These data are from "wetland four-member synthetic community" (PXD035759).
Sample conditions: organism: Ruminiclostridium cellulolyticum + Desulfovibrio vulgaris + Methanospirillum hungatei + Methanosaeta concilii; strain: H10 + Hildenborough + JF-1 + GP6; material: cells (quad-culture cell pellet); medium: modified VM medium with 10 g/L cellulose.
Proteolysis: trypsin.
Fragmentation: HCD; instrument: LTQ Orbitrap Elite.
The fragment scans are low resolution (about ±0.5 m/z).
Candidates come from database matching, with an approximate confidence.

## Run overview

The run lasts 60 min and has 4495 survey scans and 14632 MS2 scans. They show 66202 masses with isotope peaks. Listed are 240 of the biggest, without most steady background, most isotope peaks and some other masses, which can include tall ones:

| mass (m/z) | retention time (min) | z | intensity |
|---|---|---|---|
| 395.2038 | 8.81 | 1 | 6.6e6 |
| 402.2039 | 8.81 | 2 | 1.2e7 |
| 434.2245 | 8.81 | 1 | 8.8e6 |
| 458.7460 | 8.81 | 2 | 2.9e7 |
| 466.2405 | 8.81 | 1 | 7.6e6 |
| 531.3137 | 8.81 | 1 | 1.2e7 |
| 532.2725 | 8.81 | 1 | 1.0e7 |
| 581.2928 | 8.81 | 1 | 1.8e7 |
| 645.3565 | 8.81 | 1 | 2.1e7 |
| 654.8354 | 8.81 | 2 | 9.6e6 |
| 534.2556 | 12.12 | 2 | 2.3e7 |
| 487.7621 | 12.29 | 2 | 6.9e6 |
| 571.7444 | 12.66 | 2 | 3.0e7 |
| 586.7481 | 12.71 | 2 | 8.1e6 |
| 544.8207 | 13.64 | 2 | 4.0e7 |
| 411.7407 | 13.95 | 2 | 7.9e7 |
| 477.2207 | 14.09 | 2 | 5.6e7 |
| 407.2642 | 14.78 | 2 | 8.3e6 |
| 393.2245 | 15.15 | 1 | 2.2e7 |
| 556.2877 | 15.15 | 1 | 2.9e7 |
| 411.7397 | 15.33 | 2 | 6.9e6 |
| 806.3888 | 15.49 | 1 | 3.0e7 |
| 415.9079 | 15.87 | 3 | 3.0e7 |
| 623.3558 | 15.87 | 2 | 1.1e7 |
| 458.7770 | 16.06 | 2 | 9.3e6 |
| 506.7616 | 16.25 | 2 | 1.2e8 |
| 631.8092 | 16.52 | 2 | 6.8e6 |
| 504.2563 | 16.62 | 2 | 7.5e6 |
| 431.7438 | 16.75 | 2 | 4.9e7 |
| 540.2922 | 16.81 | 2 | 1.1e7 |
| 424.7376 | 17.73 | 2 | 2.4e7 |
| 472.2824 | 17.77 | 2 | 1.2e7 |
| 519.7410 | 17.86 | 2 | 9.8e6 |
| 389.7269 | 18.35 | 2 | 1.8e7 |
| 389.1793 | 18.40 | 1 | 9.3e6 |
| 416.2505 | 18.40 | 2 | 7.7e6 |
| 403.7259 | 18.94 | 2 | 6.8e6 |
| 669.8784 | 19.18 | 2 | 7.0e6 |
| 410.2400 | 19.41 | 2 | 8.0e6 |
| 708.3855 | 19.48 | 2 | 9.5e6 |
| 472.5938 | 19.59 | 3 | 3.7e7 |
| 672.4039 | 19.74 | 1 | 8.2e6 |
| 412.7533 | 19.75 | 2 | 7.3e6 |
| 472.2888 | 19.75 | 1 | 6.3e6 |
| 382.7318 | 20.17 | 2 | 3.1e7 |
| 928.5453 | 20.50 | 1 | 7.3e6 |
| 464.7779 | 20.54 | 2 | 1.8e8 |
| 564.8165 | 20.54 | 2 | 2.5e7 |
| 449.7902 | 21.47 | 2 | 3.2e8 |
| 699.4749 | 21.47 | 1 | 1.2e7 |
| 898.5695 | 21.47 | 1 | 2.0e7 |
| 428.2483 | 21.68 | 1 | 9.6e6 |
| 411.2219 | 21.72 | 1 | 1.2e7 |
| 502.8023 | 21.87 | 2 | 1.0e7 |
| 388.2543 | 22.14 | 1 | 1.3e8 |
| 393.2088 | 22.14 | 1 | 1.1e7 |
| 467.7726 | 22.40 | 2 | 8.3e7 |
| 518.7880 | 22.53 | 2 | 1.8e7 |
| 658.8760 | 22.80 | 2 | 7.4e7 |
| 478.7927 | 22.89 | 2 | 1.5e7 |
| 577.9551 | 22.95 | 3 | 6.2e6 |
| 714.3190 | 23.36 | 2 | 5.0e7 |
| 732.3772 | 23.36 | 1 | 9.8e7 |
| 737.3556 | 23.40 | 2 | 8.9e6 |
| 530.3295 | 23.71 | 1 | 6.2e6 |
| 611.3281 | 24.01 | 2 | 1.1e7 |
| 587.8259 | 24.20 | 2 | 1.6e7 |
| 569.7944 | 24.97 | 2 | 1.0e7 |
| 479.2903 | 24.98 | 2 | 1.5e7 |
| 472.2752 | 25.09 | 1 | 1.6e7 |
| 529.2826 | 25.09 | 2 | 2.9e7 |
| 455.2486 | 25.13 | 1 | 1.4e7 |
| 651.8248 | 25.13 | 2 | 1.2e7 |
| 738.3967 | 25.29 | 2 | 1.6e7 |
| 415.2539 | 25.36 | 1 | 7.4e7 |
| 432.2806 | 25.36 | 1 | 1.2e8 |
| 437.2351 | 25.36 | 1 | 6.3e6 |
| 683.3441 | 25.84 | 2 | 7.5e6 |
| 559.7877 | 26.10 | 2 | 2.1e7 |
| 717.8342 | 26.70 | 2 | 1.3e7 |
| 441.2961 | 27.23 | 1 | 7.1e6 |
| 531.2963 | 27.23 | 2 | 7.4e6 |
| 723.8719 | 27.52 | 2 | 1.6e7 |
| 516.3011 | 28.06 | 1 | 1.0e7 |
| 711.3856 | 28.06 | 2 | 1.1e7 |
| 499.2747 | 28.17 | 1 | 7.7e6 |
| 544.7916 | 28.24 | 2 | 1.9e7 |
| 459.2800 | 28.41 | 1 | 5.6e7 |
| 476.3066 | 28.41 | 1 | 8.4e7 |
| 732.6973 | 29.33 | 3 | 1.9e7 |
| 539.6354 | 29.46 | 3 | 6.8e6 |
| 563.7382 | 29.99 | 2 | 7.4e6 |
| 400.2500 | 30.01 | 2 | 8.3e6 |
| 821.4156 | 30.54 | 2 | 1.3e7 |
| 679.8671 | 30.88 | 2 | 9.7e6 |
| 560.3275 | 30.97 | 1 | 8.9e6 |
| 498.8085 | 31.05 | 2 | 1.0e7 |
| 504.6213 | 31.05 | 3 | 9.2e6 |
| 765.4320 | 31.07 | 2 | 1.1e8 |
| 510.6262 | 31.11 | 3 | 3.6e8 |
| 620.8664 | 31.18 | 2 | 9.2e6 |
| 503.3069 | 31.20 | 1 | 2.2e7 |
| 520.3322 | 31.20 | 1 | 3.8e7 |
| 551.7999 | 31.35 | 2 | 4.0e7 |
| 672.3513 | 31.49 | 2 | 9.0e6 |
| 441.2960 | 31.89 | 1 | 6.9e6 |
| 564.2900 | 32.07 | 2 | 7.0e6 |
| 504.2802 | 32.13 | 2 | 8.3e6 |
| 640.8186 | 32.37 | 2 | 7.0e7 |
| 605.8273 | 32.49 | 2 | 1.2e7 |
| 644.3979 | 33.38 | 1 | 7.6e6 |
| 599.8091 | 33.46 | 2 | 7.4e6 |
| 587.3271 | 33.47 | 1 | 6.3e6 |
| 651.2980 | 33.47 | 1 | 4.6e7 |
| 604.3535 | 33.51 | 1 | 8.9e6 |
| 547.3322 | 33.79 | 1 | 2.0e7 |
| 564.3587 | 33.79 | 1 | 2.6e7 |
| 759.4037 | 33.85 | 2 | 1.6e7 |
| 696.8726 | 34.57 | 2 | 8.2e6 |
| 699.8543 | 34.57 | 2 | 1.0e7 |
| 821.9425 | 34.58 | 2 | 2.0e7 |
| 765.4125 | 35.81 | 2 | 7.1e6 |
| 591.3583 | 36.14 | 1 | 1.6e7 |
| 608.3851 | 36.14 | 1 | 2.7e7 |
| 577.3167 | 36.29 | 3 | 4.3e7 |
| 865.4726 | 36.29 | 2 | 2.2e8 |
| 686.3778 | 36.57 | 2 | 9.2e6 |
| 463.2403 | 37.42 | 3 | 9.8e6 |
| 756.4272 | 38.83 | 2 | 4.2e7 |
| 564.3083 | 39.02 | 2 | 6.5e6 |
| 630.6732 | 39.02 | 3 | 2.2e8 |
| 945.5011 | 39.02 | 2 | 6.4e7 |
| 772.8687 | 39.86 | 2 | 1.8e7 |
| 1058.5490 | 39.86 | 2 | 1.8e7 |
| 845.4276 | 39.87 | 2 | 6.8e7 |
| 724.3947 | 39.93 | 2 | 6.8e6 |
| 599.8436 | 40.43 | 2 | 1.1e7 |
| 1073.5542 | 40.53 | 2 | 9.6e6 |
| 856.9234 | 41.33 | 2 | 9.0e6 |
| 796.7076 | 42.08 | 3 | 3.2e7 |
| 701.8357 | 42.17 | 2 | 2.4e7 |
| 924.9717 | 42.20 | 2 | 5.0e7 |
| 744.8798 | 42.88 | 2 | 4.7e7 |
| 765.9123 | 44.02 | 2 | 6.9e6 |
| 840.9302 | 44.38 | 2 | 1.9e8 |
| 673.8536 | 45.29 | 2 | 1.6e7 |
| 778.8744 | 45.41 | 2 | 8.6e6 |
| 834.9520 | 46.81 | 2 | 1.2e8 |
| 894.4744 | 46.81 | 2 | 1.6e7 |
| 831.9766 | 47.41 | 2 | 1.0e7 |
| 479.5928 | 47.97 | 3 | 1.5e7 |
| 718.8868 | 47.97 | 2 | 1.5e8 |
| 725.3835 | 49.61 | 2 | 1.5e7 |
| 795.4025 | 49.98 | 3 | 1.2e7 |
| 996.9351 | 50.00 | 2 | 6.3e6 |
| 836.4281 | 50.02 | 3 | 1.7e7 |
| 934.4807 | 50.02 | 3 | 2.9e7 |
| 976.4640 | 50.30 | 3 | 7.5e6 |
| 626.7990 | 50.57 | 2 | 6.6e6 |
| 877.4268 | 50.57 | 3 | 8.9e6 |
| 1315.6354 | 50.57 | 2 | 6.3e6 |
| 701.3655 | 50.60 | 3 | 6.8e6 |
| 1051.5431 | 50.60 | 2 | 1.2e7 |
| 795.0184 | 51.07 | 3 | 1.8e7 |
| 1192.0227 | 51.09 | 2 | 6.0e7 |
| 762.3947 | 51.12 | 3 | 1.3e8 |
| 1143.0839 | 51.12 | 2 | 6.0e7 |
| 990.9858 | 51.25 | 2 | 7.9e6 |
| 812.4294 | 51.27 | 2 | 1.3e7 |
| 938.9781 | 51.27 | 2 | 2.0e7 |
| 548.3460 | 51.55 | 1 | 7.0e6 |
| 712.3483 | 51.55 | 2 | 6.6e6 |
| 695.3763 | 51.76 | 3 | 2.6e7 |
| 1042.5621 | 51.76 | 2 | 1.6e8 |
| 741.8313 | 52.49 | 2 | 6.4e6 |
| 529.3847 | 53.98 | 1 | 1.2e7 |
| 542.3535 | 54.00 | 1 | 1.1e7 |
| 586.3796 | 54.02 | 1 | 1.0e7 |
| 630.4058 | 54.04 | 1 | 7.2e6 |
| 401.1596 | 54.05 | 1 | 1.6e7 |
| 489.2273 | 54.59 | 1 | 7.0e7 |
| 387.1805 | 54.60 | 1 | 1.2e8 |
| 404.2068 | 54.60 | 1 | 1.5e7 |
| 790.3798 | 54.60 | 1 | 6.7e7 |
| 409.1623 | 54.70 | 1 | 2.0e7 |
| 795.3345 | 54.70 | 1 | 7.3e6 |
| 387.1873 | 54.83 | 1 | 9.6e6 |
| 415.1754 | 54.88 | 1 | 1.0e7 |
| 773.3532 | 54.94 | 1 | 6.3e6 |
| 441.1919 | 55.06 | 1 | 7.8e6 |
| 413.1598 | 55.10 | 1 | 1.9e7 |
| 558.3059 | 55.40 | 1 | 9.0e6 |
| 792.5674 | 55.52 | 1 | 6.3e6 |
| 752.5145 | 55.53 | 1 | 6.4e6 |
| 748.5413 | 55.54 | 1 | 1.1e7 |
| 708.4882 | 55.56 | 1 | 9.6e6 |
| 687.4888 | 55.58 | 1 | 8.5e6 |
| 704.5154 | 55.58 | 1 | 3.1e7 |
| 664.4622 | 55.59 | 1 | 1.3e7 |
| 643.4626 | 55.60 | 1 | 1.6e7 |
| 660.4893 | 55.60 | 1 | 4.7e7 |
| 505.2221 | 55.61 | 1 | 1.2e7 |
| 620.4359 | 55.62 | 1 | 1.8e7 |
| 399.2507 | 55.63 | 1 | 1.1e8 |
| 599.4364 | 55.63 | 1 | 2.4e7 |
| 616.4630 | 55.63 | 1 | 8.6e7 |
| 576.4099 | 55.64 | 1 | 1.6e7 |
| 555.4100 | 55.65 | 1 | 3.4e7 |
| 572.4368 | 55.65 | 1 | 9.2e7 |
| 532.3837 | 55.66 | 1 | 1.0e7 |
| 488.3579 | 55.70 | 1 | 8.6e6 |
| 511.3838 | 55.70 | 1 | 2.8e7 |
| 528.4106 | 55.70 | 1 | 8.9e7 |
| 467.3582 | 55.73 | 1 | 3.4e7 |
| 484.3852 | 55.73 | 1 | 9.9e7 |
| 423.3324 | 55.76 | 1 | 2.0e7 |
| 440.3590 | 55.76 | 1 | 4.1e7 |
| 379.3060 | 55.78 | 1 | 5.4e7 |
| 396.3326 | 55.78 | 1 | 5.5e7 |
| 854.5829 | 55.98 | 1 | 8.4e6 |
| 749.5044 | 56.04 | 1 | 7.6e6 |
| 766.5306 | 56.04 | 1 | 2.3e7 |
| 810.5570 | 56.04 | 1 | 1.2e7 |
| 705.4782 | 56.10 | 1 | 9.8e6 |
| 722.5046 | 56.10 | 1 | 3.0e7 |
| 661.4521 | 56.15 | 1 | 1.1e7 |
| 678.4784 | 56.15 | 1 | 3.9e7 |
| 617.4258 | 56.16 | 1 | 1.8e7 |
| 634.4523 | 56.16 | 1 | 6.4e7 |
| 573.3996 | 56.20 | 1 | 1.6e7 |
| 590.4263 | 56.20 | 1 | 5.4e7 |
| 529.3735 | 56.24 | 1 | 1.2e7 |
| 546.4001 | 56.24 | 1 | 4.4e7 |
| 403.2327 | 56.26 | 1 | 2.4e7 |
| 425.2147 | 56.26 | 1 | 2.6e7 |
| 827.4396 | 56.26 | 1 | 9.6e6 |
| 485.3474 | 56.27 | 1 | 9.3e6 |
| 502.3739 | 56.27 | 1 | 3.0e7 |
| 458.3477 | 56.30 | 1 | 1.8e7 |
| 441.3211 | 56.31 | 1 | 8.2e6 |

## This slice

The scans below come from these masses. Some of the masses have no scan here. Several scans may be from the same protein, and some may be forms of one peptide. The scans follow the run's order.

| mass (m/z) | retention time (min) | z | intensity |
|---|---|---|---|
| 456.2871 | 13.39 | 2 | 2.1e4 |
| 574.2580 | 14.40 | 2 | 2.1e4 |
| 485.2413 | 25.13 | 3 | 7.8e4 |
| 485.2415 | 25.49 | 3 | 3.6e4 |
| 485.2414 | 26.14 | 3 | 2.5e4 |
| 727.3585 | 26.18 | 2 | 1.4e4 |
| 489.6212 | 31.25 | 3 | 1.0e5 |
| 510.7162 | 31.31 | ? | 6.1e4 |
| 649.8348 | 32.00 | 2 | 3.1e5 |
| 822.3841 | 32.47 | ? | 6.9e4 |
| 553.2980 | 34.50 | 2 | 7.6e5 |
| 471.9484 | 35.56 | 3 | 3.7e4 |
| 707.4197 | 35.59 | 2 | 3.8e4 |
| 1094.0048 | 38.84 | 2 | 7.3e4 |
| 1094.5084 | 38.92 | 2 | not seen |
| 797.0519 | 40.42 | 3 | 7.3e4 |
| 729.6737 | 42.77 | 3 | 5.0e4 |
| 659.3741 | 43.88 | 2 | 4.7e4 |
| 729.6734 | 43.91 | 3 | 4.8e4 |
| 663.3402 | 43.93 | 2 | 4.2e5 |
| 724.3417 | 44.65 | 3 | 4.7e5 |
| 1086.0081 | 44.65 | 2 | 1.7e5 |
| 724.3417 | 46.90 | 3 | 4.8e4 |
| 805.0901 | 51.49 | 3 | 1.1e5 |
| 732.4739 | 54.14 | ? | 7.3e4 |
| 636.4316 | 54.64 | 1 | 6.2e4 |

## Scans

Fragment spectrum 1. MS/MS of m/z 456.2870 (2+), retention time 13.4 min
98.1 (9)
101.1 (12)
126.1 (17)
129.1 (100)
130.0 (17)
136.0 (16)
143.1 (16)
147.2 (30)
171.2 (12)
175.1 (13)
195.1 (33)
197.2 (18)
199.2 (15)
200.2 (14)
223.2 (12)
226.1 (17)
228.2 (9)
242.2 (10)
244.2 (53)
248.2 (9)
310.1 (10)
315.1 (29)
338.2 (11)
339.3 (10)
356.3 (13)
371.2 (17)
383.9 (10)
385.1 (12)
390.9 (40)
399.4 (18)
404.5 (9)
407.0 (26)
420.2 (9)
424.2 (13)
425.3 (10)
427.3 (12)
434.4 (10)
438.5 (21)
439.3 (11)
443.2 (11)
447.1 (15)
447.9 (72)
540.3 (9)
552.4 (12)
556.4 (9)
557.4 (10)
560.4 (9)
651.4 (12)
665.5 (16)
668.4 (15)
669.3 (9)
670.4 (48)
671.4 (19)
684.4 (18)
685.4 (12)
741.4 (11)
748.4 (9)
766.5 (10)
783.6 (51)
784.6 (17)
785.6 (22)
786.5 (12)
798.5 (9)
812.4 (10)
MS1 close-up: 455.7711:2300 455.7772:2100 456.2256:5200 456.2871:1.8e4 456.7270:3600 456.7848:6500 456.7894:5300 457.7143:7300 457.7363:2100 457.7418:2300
Ranking: {"KLNLQAPK": 0.99}
Peak labels:
mz,ion
101.1,a1
129.1,y1-H2O
147.2,y1
226.1,y2-H2O
242.2,b2
244.2,y2
315.1,y3
338.2,b3-H2O
356.3,b3
443.2,y4
556.4,y5
651.4,b6-NH3
668.4,b6
670.4,y6
671.4,y6 M+1
748.4,b7-NH3
766.5,y7-NH3
783.6,y7
784.6,y7 M+1

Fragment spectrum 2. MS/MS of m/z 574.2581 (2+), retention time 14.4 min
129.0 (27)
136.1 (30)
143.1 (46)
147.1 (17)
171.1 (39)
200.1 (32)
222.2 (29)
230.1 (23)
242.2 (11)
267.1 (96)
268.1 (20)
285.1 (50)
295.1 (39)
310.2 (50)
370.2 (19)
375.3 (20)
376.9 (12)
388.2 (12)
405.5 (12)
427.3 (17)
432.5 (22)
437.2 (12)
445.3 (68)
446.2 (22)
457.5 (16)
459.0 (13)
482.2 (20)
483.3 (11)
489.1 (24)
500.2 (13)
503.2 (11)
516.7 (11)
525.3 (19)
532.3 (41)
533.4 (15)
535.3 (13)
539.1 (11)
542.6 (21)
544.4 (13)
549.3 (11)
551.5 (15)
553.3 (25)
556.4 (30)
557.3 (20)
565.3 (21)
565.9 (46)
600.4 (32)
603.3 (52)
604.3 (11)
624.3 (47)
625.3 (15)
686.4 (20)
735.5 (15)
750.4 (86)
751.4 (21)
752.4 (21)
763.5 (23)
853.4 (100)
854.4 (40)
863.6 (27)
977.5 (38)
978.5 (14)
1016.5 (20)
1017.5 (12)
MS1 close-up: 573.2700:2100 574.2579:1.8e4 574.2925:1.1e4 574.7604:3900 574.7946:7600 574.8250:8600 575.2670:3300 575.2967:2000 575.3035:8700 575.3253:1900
Ranking: {"MYTQAAGDYK": 0.99}
Peak labels:
mz,ion
129.0,y1-H2O
136.1,imm Y
147.1,y1
267.1,a2
295.1,b2
310.2,y2
376.9,y7++
427.3,y8++
482.2,y4
553.3,y5
565.3,precursor-H2O++
624.3,y6
625.3,y6 M+1
752.4,y7
853.4,y8
854.4,y8 M+1
1016.5,y9
1017.5,y9 M+1

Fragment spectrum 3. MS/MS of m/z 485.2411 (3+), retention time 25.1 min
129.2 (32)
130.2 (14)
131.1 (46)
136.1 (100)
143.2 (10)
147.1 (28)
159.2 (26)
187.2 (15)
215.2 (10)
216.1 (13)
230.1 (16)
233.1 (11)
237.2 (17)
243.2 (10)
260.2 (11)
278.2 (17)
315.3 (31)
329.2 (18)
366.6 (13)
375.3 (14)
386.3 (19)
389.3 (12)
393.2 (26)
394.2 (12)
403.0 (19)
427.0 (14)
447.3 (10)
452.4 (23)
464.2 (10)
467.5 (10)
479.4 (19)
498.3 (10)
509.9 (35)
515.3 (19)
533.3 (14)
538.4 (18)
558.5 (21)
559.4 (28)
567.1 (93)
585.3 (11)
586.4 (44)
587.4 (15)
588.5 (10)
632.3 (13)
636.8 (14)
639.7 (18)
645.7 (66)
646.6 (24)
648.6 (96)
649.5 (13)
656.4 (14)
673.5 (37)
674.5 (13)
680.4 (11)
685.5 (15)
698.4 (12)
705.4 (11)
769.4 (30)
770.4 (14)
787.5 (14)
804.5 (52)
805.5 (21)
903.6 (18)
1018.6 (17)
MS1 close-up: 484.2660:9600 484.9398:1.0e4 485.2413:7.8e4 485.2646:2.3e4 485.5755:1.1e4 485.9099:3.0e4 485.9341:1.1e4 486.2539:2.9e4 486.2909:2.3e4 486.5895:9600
Ranking: {"GTYNDVMNGLNKK": 0.99}
Peak labels:
mz,ion
129.2,y1-H2O
131.1,a2
136.1,imm Y
147.1,y1
159.2,b2
389.3,y3
403.0,y7++
452.4,y8++
479.4,precursor-H2O+++
509.9,y9++
533.3,b5-H2O or b10++
559.4,y5
567.1,y10++
632.3,b6-H2O
648.6,y11++
656.4,y6-NH3
673.5,y6
674.5,y6 M+1
787.5,y7-NH3
804.5,y7
805.5,y7 M+1
903.6,y8
1018.6,y9

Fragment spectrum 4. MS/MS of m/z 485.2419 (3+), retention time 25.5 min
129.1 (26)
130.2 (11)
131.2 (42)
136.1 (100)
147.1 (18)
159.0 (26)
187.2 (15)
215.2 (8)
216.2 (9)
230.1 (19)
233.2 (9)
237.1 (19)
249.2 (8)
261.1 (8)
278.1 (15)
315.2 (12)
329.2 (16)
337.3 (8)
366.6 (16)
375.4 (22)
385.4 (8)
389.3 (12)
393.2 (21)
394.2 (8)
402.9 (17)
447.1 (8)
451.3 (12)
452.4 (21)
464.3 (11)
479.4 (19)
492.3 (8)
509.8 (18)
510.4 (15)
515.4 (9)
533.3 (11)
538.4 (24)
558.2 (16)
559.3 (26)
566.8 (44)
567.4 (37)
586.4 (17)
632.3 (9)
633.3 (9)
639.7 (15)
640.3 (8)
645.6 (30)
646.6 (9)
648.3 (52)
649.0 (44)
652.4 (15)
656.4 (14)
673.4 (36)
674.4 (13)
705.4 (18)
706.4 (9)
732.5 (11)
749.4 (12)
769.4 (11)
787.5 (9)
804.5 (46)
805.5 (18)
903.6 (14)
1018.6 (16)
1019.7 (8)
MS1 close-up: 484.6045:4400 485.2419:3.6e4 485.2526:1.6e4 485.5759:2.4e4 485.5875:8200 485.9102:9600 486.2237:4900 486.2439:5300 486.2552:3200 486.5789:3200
The same precursor as scan 3 and at about the same time. Shared peaks include scan 3's y7, y7++, y8, y8++, y9, y9++, y10++ and y11++.
Ranking: {"GTYNDVMNGLNKK": 0.99}
Peak labels:
mz,ion
129.1,y1-H2O
131.2,a2
136.1,imm Y
147.1,y1
159.0,b2
337.3,y6++
389.3,y3
402.9,y7++
452.4,y8++
479.4,precursor-H2O+++
509.8,y9++
533.3,b10++ or b5-H2O
559.3,y5
566.8,y10++
632.3,b6-H2O
648.3,y11++
656.4,y6-NH3
673.4,y6
674.4,y6 M+1
804.5,y7
805.5,y7 M+1
903.6,y8
1018.6,y9
1019.7,y9 M+1

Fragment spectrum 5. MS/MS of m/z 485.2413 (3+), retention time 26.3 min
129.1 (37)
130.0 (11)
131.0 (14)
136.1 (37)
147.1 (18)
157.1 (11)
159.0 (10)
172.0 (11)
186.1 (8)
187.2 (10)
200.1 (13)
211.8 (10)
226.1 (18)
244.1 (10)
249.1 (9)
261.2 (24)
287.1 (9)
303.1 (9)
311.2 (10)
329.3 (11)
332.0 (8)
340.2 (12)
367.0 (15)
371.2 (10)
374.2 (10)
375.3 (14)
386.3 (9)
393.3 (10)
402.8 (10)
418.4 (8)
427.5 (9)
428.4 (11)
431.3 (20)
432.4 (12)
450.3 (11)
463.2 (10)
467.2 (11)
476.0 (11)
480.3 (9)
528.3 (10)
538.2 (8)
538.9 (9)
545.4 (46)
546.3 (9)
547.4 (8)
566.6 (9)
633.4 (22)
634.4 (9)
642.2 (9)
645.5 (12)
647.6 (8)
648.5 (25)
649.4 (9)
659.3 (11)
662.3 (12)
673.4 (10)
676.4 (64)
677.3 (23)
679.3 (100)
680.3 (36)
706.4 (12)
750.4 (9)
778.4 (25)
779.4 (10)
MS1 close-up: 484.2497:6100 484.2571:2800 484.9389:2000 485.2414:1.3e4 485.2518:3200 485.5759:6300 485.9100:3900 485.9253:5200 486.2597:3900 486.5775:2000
Ranking: {"KGTYNDVMNGLNK": 0.99}
Peak labels:
mz,ion
129.1,y1-H2O
136.1,imm Y
147.1,y1
186.1,b2
244.1,y2-NH3
261.2,y2
287.1,b3
340.2,b6++
374.2,y3
431.3,y4
450.3,b4
528.3,y5-NH3
545.4,y5
676.4,y6
677.3,y6 M+1
679.3,b6
680.3,b6 M+1
778.4,b7
779.4,b7 M+1

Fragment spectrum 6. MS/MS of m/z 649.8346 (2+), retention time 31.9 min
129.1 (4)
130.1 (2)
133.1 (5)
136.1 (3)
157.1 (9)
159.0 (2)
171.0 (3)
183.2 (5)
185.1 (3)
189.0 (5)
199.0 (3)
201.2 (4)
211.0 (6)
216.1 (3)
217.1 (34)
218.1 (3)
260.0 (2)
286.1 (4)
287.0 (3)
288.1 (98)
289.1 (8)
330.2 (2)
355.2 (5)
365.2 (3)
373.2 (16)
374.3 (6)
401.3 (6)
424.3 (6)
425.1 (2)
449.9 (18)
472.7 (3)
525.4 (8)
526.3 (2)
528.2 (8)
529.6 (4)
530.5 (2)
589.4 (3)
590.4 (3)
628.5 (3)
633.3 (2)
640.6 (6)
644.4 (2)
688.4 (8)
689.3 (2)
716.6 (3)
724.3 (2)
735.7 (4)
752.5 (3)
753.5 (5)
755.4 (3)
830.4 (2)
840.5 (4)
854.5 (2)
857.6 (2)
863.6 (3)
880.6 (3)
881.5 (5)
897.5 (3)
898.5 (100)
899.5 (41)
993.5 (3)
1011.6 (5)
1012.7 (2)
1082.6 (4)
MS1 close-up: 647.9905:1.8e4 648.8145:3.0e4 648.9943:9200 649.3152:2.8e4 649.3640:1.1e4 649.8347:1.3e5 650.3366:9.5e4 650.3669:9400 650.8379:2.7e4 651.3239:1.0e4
Ranking: {"TDAIPLYTNYK": 0.99}
Peak labels:
mz,ion
136.1,imm Y
217.1,b2
288.1,b3
373.2,a4
401.3,b4
424.3,y3
449.9,y7++
525.4,y4
526.3,y4 M+1
688.4,y5
689.3,y5 M+1
880.6,y7-H2O
881.5,y7-NH3
898.5,y7
899.5,y7 M+1
993.5,y8-H2O
1011.6,y8
1012.7,y8 M+1
1082.6,y9

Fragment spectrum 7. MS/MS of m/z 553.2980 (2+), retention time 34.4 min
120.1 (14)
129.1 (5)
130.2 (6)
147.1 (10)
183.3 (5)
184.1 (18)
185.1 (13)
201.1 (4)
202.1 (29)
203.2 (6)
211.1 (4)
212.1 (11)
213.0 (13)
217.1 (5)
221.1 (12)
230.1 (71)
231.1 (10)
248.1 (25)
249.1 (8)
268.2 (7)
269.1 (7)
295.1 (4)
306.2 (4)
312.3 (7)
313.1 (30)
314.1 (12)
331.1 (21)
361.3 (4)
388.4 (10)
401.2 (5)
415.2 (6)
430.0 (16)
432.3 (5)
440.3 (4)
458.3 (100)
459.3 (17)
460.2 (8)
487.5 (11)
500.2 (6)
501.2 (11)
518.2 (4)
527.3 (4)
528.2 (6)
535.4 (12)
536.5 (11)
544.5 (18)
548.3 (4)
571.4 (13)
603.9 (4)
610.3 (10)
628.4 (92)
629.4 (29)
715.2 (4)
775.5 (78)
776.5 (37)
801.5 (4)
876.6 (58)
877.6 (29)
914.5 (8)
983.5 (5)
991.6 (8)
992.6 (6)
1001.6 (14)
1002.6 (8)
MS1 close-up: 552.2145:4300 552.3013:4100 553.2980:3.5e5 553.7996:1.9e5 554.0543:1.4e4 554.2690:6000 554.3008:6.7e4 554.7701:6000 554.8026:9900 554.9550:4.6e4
Ranking: {"NDTFGLPITK": 0.99}
Peak labels:
mz,ion
120.1,imm F
129.1,y1-H2O
130.2,y1-NH3
147.1,y1
202.1,a2
212.1,b2-H2O
213.0,b2-NH3
230.1,b2
248.1,y2
313.1,b3-H2O
331.1,b3
361.3,y3
388.4,y7++
440.3,y4-H2O
458.3,y4
459.3,y4 M+1
487.5,y9-H2O++
518.2,b5-NH3
544.5,precursor-H2O++
571.4,y5
628.4,y6
629.4,y6 M+1
775.5,y7
776.5,y7 M+1
876.6,y8
877.6,y8 M+1
991.6,y9
992.6,y9 M+1

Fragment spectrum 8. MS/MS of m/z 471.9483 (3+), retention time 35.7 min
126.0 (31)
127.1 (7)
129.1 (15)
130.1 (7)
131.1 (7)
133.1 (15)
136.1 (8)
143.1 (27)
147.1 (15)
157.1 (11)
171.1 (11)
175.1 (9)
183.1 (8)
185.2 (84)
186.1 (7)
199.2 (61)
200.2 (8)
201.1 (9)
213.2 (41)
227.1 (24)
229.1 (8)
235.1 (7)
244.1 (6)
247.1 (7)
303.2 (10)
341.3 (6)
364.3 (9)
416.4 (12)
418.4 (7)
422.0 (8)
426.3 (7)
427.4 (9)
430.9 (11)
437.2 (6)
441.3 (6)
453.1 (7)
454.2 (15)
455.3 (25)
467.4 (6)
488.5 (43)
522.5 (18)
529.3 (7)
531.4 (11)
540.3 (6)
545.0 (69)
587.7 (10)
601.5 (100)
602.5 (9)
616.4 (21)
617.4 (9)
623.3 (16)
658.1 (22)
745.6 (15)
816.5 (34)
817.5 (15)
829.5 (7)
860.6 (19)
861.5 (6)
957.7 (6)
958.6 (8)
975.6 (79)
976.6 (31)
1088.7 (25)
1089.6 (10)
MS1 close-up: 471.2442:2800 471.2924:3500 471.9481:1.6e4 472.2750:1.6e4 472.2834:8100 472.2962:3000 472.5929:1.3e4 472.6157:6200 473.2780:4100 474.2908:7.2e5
Ranking: {"VLIIDDESIIRK": 0.99}
Peak labels:
mz,ion
129.1,y1-H2O
147.1,y1
185.2,a2
213.2,b2
303.2,y2
416.4,y3
422.0,y7-H2O++
430.9,y7++
488.5,y8++
529.3,y4
545.0,y9++
601.5,y10++
616.4,y5
617.4,y5 M+1
658.1,y11++
745.6,y6
860.6,y7
861.5,y7 M+1
957.7,y8-H2O
958.6,y8-NH3
975.6,y8
976.6,y8 M+1
1088.7,y9
1089.6,y9 M+1

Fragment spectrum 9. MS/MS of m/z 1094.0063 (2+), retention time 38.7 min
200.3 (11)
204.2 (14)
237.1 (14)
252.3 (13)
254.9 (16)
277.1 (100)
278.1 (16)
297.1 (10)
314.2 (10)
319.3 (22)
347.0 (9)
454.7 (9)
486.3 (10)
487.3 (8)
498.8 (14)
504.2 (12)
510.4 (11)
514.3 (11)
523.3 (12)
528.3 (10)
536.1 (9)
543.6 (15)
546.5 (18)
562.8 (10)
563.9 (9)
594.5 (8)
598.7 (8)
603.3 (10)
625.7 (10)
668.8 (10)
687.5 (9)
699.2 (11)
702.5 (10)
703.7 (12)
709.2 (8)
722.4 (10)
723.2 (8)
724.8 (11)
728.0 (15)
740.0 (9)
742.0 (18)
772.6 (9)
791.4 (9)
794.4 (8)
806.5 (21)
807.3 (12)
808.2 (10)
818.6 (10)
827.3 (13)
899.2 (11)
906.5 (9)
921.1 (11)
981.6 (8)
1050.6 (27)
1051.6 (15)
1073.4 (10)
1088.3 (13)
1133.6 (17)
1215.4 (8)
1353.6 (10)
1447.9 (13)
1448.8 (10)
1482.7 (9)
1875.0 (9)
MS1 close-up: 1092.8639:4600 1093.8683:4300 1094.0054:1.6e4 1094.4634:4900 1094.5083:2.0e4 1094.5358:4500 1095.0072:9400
Ranking: {"AKNPDDVSYM(+15.99)PFPYNIDGK": 0.99}
Peak labels:
mz,ion
200.3,b2
204.2,y2
297.1,b3-NH3
314.2,b3
319.3,y3
528.3,y5-H2O
546.5,y5
709.2,y6
722.4,b7-H2O
724.8,y12++
806.5,y7
827.3,b8
1050.6,y9
1051.6,y9 M+1
1447.9,y12
1448.8,y12 M+1

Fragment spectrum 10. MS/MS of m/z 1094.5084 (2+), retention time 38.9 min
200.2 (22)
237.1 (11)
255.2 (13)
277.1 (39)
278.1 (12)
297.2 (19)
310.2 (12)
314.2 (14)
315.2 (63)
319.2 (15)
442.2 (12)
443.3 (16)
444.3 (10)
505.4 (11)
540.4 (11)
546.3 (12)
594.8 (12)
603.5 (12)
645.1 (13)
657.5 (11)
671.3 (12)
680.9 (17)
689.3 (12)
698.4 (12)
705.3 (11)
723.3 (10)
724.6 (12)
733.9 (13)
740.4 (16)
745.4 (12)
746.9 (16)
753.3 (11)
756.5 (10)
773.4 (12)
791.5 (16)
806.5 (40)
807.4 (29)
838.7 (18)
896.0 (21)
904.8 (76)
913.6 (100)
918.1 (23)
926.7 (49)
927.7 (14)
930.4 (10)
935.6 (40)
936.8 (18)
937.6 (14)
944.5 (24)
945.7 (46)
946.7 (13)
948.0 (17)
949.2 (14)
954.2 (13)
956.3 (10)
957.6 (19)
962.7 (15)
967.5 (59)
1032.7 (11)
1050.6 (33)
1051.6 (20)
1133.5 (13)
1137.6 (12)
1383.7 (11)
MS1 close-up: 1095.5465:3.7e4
Ranking: {"AKNPDDVSYM(+15.99)PFPYNIDGK at M+1": 0.99}
Peak labels:
mz,ion
200.2,b2
297.2,b3-NH3
314.2,b3
319.2,y3
546.3,y5
680.9,y11++
723.3,b7-NH3
724.6,y12++
740.4,b7
806.5,y7
1050.6,y9
1051.6,y9 M+1
1137.6,b10

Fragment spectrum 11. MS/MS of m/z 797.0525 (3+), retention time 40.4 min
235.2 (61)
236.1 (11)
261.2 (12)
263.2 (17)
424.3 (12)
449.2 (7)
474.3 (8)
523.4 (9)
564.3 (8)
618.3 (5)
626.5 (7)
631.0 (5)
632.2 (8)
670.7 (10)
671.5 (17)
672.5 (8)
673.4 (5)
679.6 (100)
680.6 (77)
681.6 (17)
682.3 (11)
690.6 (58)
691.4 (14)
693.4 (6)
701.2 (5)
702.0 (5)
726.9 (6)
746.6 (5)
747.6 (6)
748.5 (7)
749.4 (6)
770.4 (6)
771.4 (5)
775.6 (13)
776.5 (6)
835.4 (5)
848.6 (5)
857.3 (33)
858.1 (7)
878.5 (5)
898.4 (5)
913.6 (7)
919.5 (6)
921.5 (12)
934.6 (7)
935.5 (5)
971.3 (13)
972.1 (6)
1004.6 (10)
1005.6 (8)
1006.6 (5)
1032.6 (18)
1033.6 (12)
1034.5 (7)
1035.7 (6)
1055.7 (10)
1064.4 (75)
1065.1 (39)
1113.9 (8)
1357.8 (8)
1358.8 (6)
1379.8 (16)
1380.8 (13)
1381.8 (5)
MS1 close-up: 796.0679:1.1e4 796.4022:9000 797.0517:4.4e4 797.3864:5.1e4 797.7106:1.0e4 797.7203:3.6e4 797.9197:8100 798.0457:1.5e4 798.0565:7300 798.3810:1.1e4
Ranking: none found

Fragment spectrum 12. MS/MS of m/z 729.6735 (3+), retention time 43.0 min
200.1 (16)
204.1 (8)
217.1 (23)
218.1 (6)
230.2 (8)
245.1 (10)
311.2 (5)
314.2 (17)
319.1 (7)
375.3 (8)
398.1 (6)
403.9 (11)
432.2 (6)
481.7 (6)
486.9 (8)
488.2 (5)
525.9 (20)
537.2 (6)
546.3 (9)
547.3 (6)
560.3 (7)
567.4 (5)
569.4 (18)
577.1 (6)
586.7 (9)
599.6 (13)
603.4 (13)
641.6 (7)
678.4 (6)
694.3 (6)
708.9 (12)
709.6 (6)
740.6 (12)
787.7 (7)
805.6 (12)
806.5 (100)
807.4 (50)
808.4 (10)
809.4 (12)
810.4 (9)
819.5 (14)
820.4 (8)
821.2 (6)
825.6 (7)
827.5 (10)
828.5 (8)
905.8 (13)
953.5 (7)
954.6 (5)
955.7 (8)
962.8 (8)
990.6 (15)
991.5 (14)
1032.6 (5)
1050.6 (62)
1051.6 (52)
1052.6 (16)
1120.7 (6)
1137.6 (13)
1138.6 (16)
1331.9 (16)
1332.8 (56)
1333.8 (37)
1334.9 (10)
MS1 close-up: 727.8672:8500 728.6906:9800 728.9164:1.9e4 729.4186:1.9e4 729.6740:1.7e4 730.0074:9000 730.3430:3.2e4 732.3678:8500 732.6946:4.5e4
The same neutral mass as scan 9, in a different charge state, but 4 min later. The peaks in common include that scan's b3, b8, y2, y3, y5, y6, y7 and y9.
Ranking: {"AKNPDDVSYM(+15.99)PFPYNIDGK": 0.99}
Peak labels:
mz,ion
200.1,b2
204.1,y2
314.2,b3
319.1,y3
403.9,y7++
432.2,y4
486.9,b9-H2O++
525.9,y9++
546.3,y5
560.3,b10-H2O++
569.4,b10++
599.6,y10++
709.6,y6
806.5,y7
807.4,y7 M+1
809.4,b8-H2O
827.5,b8
953.5,y8
990.6,b9
1032.6,y9-H2O
1050.6,y9
1051.6,y9 M+1
1137.6,b10

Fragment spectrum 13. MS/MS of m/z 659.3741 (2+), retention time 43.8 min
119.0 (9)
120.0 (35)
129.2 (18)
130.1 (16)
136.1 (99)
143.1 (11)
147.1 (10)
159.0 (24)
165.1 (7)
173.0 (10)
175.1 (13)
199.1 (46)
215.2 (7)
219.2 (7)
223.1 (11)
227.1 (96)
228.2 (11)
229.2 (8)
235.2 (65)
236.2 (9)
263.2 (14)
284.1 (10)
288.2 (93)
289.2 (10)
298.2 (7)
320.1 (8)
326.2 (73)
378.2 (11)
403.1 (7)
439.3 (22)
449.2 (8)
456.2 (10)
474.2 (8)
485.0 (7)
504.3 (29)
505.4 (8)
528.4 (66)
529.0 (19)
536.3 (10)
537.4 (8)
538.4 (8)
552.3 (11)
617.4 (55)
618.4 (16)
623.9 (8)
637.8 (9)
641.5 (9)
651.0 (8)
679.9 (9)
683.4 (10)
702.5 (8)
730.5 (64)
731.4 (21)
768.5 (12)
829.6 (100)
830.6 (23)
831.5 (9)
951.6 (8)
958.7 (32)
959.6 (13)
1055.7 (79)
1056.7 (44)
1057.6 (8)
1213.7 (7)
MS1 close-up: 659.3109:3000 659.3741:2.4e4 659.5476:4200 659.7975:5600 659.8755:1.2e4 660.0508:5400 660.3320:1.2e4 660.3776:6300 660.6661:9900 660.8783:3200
Ranking: {"YVPEVIITDIR": 0.99}
Peak labels:
mz,ion
175.1,y1
235.2,a2
263.2,b2
288.2,y2
403.1,y3
504.3,y4
505.4,y4 M+1
528.4,y9++
617.4,y5
618.4,y5 M+1
683.4,b6-H2O
730.5,y6
731.4,y6 M+1
829.6,y7
830.6,y7 M+1
958.7,y8
959.6,y8 M+1
1055.7,y9
1056.7,y9 M+1

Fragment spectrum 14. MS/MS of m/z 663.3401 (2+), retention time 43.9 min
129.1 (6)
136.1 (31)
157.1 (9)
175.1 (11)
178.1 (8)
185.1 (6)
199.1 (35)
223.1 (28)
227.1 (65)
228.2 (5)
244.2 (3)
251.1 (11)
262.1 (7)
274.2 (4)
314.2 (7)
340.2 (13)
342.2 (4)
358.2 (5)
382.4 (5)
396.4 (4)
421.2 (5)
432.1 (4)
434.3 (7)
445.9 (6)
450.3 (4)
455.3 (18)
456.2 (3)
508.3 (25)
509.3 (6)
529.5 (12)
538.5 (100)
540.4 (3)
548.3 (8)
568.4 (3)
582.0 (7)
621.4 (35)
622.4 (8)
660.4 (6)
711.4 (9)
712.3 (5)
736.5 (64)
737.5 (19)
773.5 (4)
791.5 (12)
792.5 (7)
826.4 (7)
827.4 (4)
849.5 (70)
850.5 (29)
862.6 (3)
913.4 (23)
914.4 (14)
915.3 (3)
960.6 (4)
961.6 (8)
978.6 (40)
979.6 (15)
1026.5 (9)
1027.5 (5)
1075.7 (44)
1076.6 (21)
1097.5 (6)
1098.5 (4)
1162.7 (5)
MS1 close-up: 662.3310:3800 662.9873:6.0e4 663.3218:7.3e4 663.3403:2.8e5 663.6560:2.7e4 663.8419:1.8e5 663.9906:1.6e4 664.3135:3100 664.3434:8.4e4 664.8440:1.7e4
Ranking: {"YSPEIDISFVR": 0.99}
Peak labels:
mz,ion
157.1,y1-H2O
175.1,y1
223.1,a2
251.1,b2
274.2,y2
421.2,y3
508.3,y4
509.3,y4 M+1
529.5,y9-H2O++
538.5,y9++
582.0,y10++
621.4,y5
622.4,y5 M+1
736.5,y6
737.5,y6 M+1
849.5,y7
850.5,y7 M+1
960.6,y8-H2O
961.6,y8-NH3
978.6,y8
979.6,y8 M+1
1075.7,y9
1076.6,y9 M+1
1162.7,y10

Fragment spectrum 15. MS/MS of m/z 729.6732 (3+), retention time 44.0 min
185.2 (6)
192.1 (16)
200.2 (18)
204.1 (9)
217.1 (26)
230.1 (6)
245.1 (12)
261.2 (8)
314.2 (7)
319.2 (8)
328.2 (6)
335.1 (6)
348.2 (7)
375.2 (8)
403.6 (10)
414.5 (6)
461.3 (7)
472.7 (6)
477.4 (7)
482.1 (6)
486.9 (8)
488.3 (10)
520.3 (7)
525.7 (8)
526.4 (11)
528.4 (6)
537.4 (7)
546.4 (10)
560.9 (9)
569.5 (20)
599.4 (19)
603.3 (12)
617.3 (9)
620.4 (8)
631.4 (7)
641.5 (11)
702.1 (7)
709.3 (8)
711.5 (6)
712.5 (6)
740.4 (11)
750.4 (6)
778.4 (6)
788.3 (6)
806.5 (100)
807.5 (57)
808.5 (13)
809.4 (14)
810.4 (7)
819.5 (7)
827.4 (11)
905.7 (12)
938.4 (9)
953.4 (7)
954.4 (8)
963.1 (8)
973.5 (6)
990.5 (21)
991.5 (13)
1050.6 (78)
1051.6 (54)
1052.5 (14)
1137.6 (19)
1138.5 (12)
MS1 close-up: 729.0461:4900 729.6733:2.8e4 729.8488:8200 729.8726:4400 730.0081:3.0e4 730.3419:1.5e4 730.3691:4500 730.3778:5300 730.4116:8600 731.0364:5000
The same neutral mass as scan 9, at another charge, but 5 min later. Recurring here: that scan's b3, b8, y2, y3, y5, y6, y7 and y9.
Ranking: {"AKNPDDVSYM(+15.99)PFPYNIDGK": 0.99}
Peak labels:
mz,ion
200.2,b2
204.1,y2
314.2,b3
319.2,y3
477.4,y8++
486.9,b9-H2O++
525.7,y9++
528.4,y5-H2O
546.4,y5
569.5,b10++
599.4,y10++
709.3,y6
740.4,b7
806.5,y7
807.5,y7 M+1
809.4,b8-H2O
827.4,b8
953.4,y8
973.5,b9-NH3
990.5,b9
991.5,b9 M+1
1050.6,y9
1051.6,y9 M+1
1137.6,b10
1138.5,b10 M+1

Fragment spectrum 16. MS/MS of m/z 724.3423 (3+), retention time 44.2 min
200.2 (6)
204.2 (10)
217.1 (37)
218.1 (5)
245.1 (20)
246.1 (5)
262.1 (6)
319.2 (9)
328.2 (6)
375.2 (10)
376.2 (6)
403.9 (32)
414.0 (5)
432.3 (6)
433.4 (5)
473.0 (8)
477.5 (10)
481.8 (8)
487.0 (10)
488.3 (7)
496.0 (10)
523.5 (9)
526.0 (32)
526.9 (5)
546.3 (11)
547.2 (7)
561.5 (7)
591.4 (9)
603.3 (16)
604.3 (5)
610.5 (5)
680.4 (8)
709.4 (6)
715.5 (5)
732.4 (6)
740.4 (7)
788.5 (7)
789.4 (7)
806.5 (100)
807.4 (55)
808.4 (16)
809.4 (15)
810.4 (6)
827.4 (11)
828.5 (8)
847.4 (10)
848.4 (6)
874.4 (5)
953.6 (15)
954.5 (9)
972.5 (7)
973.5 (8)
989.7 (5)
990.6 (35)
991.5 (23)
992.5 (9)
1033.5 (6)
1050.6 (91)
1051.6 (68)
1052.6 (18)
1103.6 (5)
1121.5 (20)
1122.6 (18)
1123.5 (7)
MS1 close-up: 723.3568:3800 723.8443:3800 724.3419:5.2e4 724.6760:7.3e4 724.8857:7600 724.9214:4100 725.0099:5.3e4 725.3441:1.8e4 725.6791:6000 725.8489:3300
Relative to scan 15, this peptide measures about 15.99 Da lighter. Recurring here: scan 15's y2, y3, y5, y6, y7, y8, y8++ and y9++. Moved by the same mass, divided by the ion's charge: scan 15's b10 to 1121.5, b10++ to 561.5, y10++ to 591.4.
Ranking: {"AKNPDDVSYMPFPYNIDGK": 0.99}
Peak labels:
mz,ion
200.2,b2
204.2,y2
319.2,y3
403.9,y7++
432.3,y4
477.5,y8++
487.0,b9-H2O++
496.0,b9++
526.0,y9++
546.3,y5
561.5,b10++
591.4,y10++
709.4,y6
740.4,b7
788.5,y7-H2O
806.5,y7
807.4,y7 M+1
827.4,b8
953.6,y8
954.5,y8 M+1
972.5,b9-H2O
990.6,b9
991.5,b9 M+1
1033.5,y9-NH3
1050.6,y9 or y18++
1103.6,b10-H2O
1121.5,b10

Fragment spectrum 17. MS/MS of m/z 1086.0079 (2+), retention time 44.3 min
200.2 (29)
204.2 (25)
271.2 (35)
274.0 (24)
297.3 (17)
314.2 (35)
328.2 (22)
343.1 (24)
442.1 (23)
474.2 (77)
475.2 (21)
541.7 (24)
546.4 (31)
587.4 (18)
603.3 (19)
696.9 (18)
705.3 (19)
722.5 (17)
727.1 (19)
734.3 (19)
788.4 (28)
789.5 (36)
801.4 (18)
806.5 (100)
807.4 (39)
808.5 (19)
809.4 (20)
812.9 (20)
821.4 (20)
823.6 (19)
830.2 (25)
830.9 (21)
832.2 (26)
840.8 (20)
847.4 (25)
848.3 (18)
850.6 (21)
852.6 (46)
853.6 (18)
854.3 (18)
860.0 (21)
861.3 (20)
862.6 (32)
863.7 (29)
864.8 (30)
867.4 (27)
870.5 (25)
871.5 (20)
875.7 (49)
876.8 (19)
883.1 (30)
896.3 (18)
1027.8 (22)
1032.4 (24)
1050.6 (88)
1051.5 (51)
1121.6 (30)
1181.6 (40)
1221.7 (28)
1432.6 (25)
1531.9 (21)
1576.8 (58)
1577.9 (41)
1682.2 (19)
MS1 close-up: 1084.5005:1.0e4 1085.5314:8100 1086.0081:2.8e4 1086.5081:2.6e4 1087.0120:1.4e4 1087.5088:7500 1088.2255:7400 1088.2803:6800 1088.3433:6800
Same neutral mass as scan 16, in a different charge state and at about the same time. Shared peaks include that scan's b2, b10, y2, y5 and y7.
Ranking: {"AKNPDDVSYMPFPYNIDGK": 0.99}
Peak labels:
mz,ion
200.2,b2
204.2,y2
297.3,b3-NH3
314.2,b3
546.4,y5
722.5,b7-H2O
788.4,y7-H2O
806.5,y7
807.4,y7 M+1
809.4,b8-H2O
823.6,y14++
870.5,b15++
1050.6,y9
1051.5,y9 M+1
1121.6,b10
1181.6,y10

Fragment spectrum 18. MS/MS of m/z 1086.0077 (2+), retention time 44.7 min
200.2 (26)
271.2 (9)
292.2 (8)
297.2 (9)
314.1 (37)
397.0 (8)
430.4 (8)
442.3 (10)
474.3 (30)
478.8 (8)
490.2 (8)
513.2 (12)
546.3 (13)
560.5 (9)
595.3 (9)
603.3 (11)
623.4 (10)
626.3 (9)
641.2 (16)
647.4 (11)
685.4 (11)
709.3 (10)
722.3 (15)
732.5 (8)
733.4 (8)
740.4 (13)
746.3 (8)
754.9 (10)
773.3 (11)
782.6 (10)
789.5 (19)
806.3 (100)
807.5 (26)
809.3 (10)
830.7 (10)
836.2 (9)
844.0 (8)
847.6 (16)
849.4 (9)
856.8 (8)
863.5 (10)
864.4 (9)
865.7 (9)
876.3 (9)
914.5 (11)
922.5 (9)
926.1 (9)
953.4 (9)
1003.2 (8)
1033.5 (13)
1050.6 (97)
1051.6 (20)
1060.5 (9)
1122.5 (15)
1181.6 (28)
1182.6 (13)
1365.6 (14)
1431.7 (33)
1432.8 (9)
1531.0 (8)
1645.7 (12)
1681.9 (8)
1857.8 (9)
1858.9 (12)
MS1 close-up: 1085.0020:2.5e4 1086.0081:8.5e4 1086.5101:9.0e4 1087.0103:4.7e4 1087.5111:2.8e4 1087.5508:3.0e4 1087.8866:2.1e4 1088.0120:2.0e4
The same precursor as scan 17 and at about the same time. The peaks in common include scan 17's b2, b3, y5, y7 and y10.
Ranking: {"AKNPDDVSYMPFPYNIDGK": 0.99}
Peak labels:
mz,ion
200.2,b2
297.2,b3-NH3
314.1,b3
546.3,y5
623.4,b6-H2O
641.2,b6
709.3,y6
722.3,b7-H2O
740.4,b7
806.3,y7
807.5,y7 M+1
953.4,y8
1033.5,y9-NH3
1050.6,y9 or y18++
1181.6,y10
1182.6,y10 M+1
1365.6,b12
1431.7,y12
1432.8,y12 M+1
1645.7,y14
1857.8,y16

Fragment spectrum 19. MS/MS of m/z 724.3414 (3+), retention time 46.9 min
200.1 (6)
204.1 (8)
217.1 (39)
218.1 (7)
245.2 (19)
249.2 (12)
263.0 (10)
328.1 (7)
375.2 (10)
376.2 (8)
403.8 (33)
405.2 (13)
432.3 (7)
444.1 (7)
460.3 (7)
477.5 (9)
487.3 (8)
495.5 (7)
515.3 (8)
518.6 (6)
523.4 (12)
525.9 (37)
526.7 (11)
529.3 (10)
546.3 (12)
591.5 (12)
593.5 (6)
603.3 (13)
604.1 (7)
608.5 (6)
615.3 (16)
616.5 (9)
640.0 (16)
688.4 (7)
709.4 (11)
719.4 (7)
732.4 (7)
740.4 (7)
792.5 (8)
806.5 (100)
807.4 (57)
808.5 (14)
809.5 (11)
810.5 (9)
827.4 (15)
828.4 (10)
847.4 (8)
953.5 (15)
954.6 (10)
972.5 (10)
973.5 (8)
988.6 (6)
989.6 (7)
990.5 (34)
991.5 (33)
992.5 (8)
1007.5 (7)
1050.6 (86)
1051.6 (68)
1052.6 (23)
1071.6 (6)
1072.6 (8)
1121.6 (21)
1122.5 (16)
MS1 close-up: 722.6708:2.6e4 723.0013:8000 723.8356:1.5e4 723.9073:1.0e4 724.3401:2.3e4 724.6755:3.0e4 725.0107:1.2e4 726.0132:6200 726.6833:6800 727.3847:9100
The same neutral mass as scan 17, at another charge, but 3 min later. The peaks in common include scan 17's b2, b10, y2, y5 and y7.
Ranking: {"AKNPDDVSYMPFPYNIDGK": 0.99}
Peak labels:
mz,ion
200.1,b2
204.1,y2
403.8,y7++
432.3,y4
477.5,y8++
525.9,y9++
529.3,y5-NH3
546.3,y5
591.5,y10++
709.4,y6
740.4,b7
806.5,y7
807.4,y7 M+1
827.4,b8
828.4,b8 M+1
953.5,y8
954.6,y8 M+1
972.5,b9-H2O
973.5,b9-H2O M+1
990.5,b9
1050.6,y18++ or y9
1121.6,b10
1122.5,b10 M+1

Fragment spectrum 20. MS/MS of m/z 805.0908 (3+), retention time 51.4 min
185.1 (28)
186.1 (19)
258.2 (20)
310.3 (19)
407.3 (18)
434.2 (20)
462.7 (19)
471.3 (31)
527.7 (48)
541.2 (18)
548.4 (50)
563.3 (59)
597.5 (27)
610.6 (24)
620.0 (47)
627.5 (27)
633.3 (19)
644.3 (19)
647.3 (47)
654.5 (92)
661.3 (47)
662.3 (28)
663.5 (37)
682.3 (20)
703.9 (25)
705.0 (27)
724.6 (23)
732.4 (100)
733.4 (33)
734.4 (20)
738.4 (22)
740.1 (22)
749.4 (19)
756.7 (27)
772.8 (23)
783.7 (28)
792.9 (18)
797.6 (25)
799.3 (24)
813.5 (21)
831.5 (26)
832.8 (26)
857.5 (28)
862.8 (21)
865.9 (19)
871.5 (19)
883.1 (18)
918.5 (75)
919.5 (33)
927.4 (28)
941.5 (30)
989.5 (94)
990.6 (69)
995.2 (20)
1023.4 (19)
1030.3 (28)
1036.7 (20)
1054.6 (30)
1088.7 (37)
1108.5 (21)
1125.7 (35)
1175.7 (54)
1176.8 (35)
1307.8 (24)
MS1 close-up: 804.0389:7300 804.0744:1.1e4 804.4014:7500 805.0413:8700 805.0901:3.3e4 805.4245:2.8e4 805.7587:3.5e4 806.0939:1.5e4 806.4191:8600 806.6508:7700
Ranking: none found

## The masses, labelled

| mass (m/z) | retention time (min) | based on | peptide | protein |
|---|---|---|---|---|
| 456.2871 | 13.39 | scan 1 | KLNLQAPK | Extracellular solute-binding protein family 1 (B8I0N3) |
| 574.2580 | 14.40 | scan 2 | MYTQAAGDYK | Extracellular solute-binding protein family 1 (B8I8V9) |
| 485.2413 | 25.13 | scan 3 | GTYNDVMNGLNKK | Extracellular solute-binding protein family 1 (B8I8V9) |
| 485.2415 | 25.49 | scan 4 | GTYNDVMNGLNKK | Extracellular solute-binding protein family 1 (B8I8V9) |
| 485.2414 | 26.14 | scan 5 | KGTYNDVMNGLNK | Extracellular solute-binding protein family 1 (B8I8V9) |
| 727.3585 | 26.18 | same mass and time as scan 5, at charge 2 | KGTYNDVMNGLNK | Extracellular solute-binding protein family 1 (B8I8V9) |
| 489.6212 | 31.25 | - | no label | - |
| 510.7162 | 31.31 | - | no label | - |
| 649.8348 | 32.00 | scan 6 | TDAIPLYTNYK | Extracellular solute-binding protein family 1 (B8I8V9) |
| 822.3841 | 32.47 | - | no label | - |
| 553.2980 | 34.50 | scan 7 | NDTFGLPITK | Extracellular solute-binding protein family 1 (B8I0N3) |
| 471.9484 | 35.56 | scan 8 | VLIIDDESIIRK | Stage 0 sporulation protein A homolog (B8I425) |
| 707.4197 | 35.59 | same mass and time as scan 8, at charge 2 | VLIIDDESIIRK | Stage 0 sporulation protein A homolog (B8I425) |
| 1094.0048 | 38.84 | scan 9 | AKNPDDVSYM(+15.99)PFPYNIDGK | Extracellular solute-binding protein family 1 (B8I8V9) |
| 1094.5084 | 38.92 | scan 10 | AKNPDDVSYM(+15.99)PFPYNIDGK at M+1 | Extracellular solute-binding protein family 1 (B8I8V9) |
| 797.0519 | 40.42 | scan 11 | no label | - |
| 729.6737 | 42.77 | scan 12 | AKNPDDVSYM(+15.99)PFPYNIDGK | Extracellular solute-binding protein family 1 (B8I8V9) |
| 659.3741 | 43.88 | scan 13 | YVPEVIITDIR | Stage 0 sporulation protein A homolog (B8I425) |
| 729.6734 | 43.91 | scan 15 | AKNPDDVSYM(+15.99)PFPYNIDGK | Extracellular solute-binding protein family 1 (B8I8V9) |
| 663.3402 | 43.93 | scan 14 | YSPEIDISFVR | Extracellular solute-binding protein family 1 (B8I0N3) |
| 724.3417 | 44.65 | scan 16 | AKNPDDVSYMPFPYNIDGK | Extracellular solute-binding protein family 1 (B8I8V9) |
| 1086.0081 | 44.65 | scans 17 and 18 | AKNPDDVSYMPFPYNIDGK | Extracellular solute-binding protein family 1 (B8I8V9) |
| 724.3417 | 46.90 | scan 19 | AKNPDDVSYMPFPYNIDGK | Extracellular solute-binding protein family 1 (B8I8V9) |
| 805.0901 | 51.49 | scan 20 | no label | - |
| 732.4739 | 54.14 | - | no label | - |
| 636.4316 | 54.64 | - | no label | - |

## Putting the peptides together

- Scans 1, 7 and 14: 3 peptides of Extracellular solute-binding protein family 1 (Ccel_1252, B8I0N3). These scans cover residues 56-66, 211-218 and 241-250 of its 571 residues.
- Scans 2, 3, 4, 5, 6, 9, 10, 12, 15, 16, 17, 18 and 19: 5 peptides of Extracellular solute-binding protein family 1 (Ccel_2997, B8I8V9). These scans cover residues 200-210, 303-331 and 433-446 of its 462 residues.
- Scans 8 and 13: 2 peptides of Stage 0 sporulation protein A homolog (Ccel_2113, B8I425). These scans cover residues 4-15 and 47-57 of its 538 residues.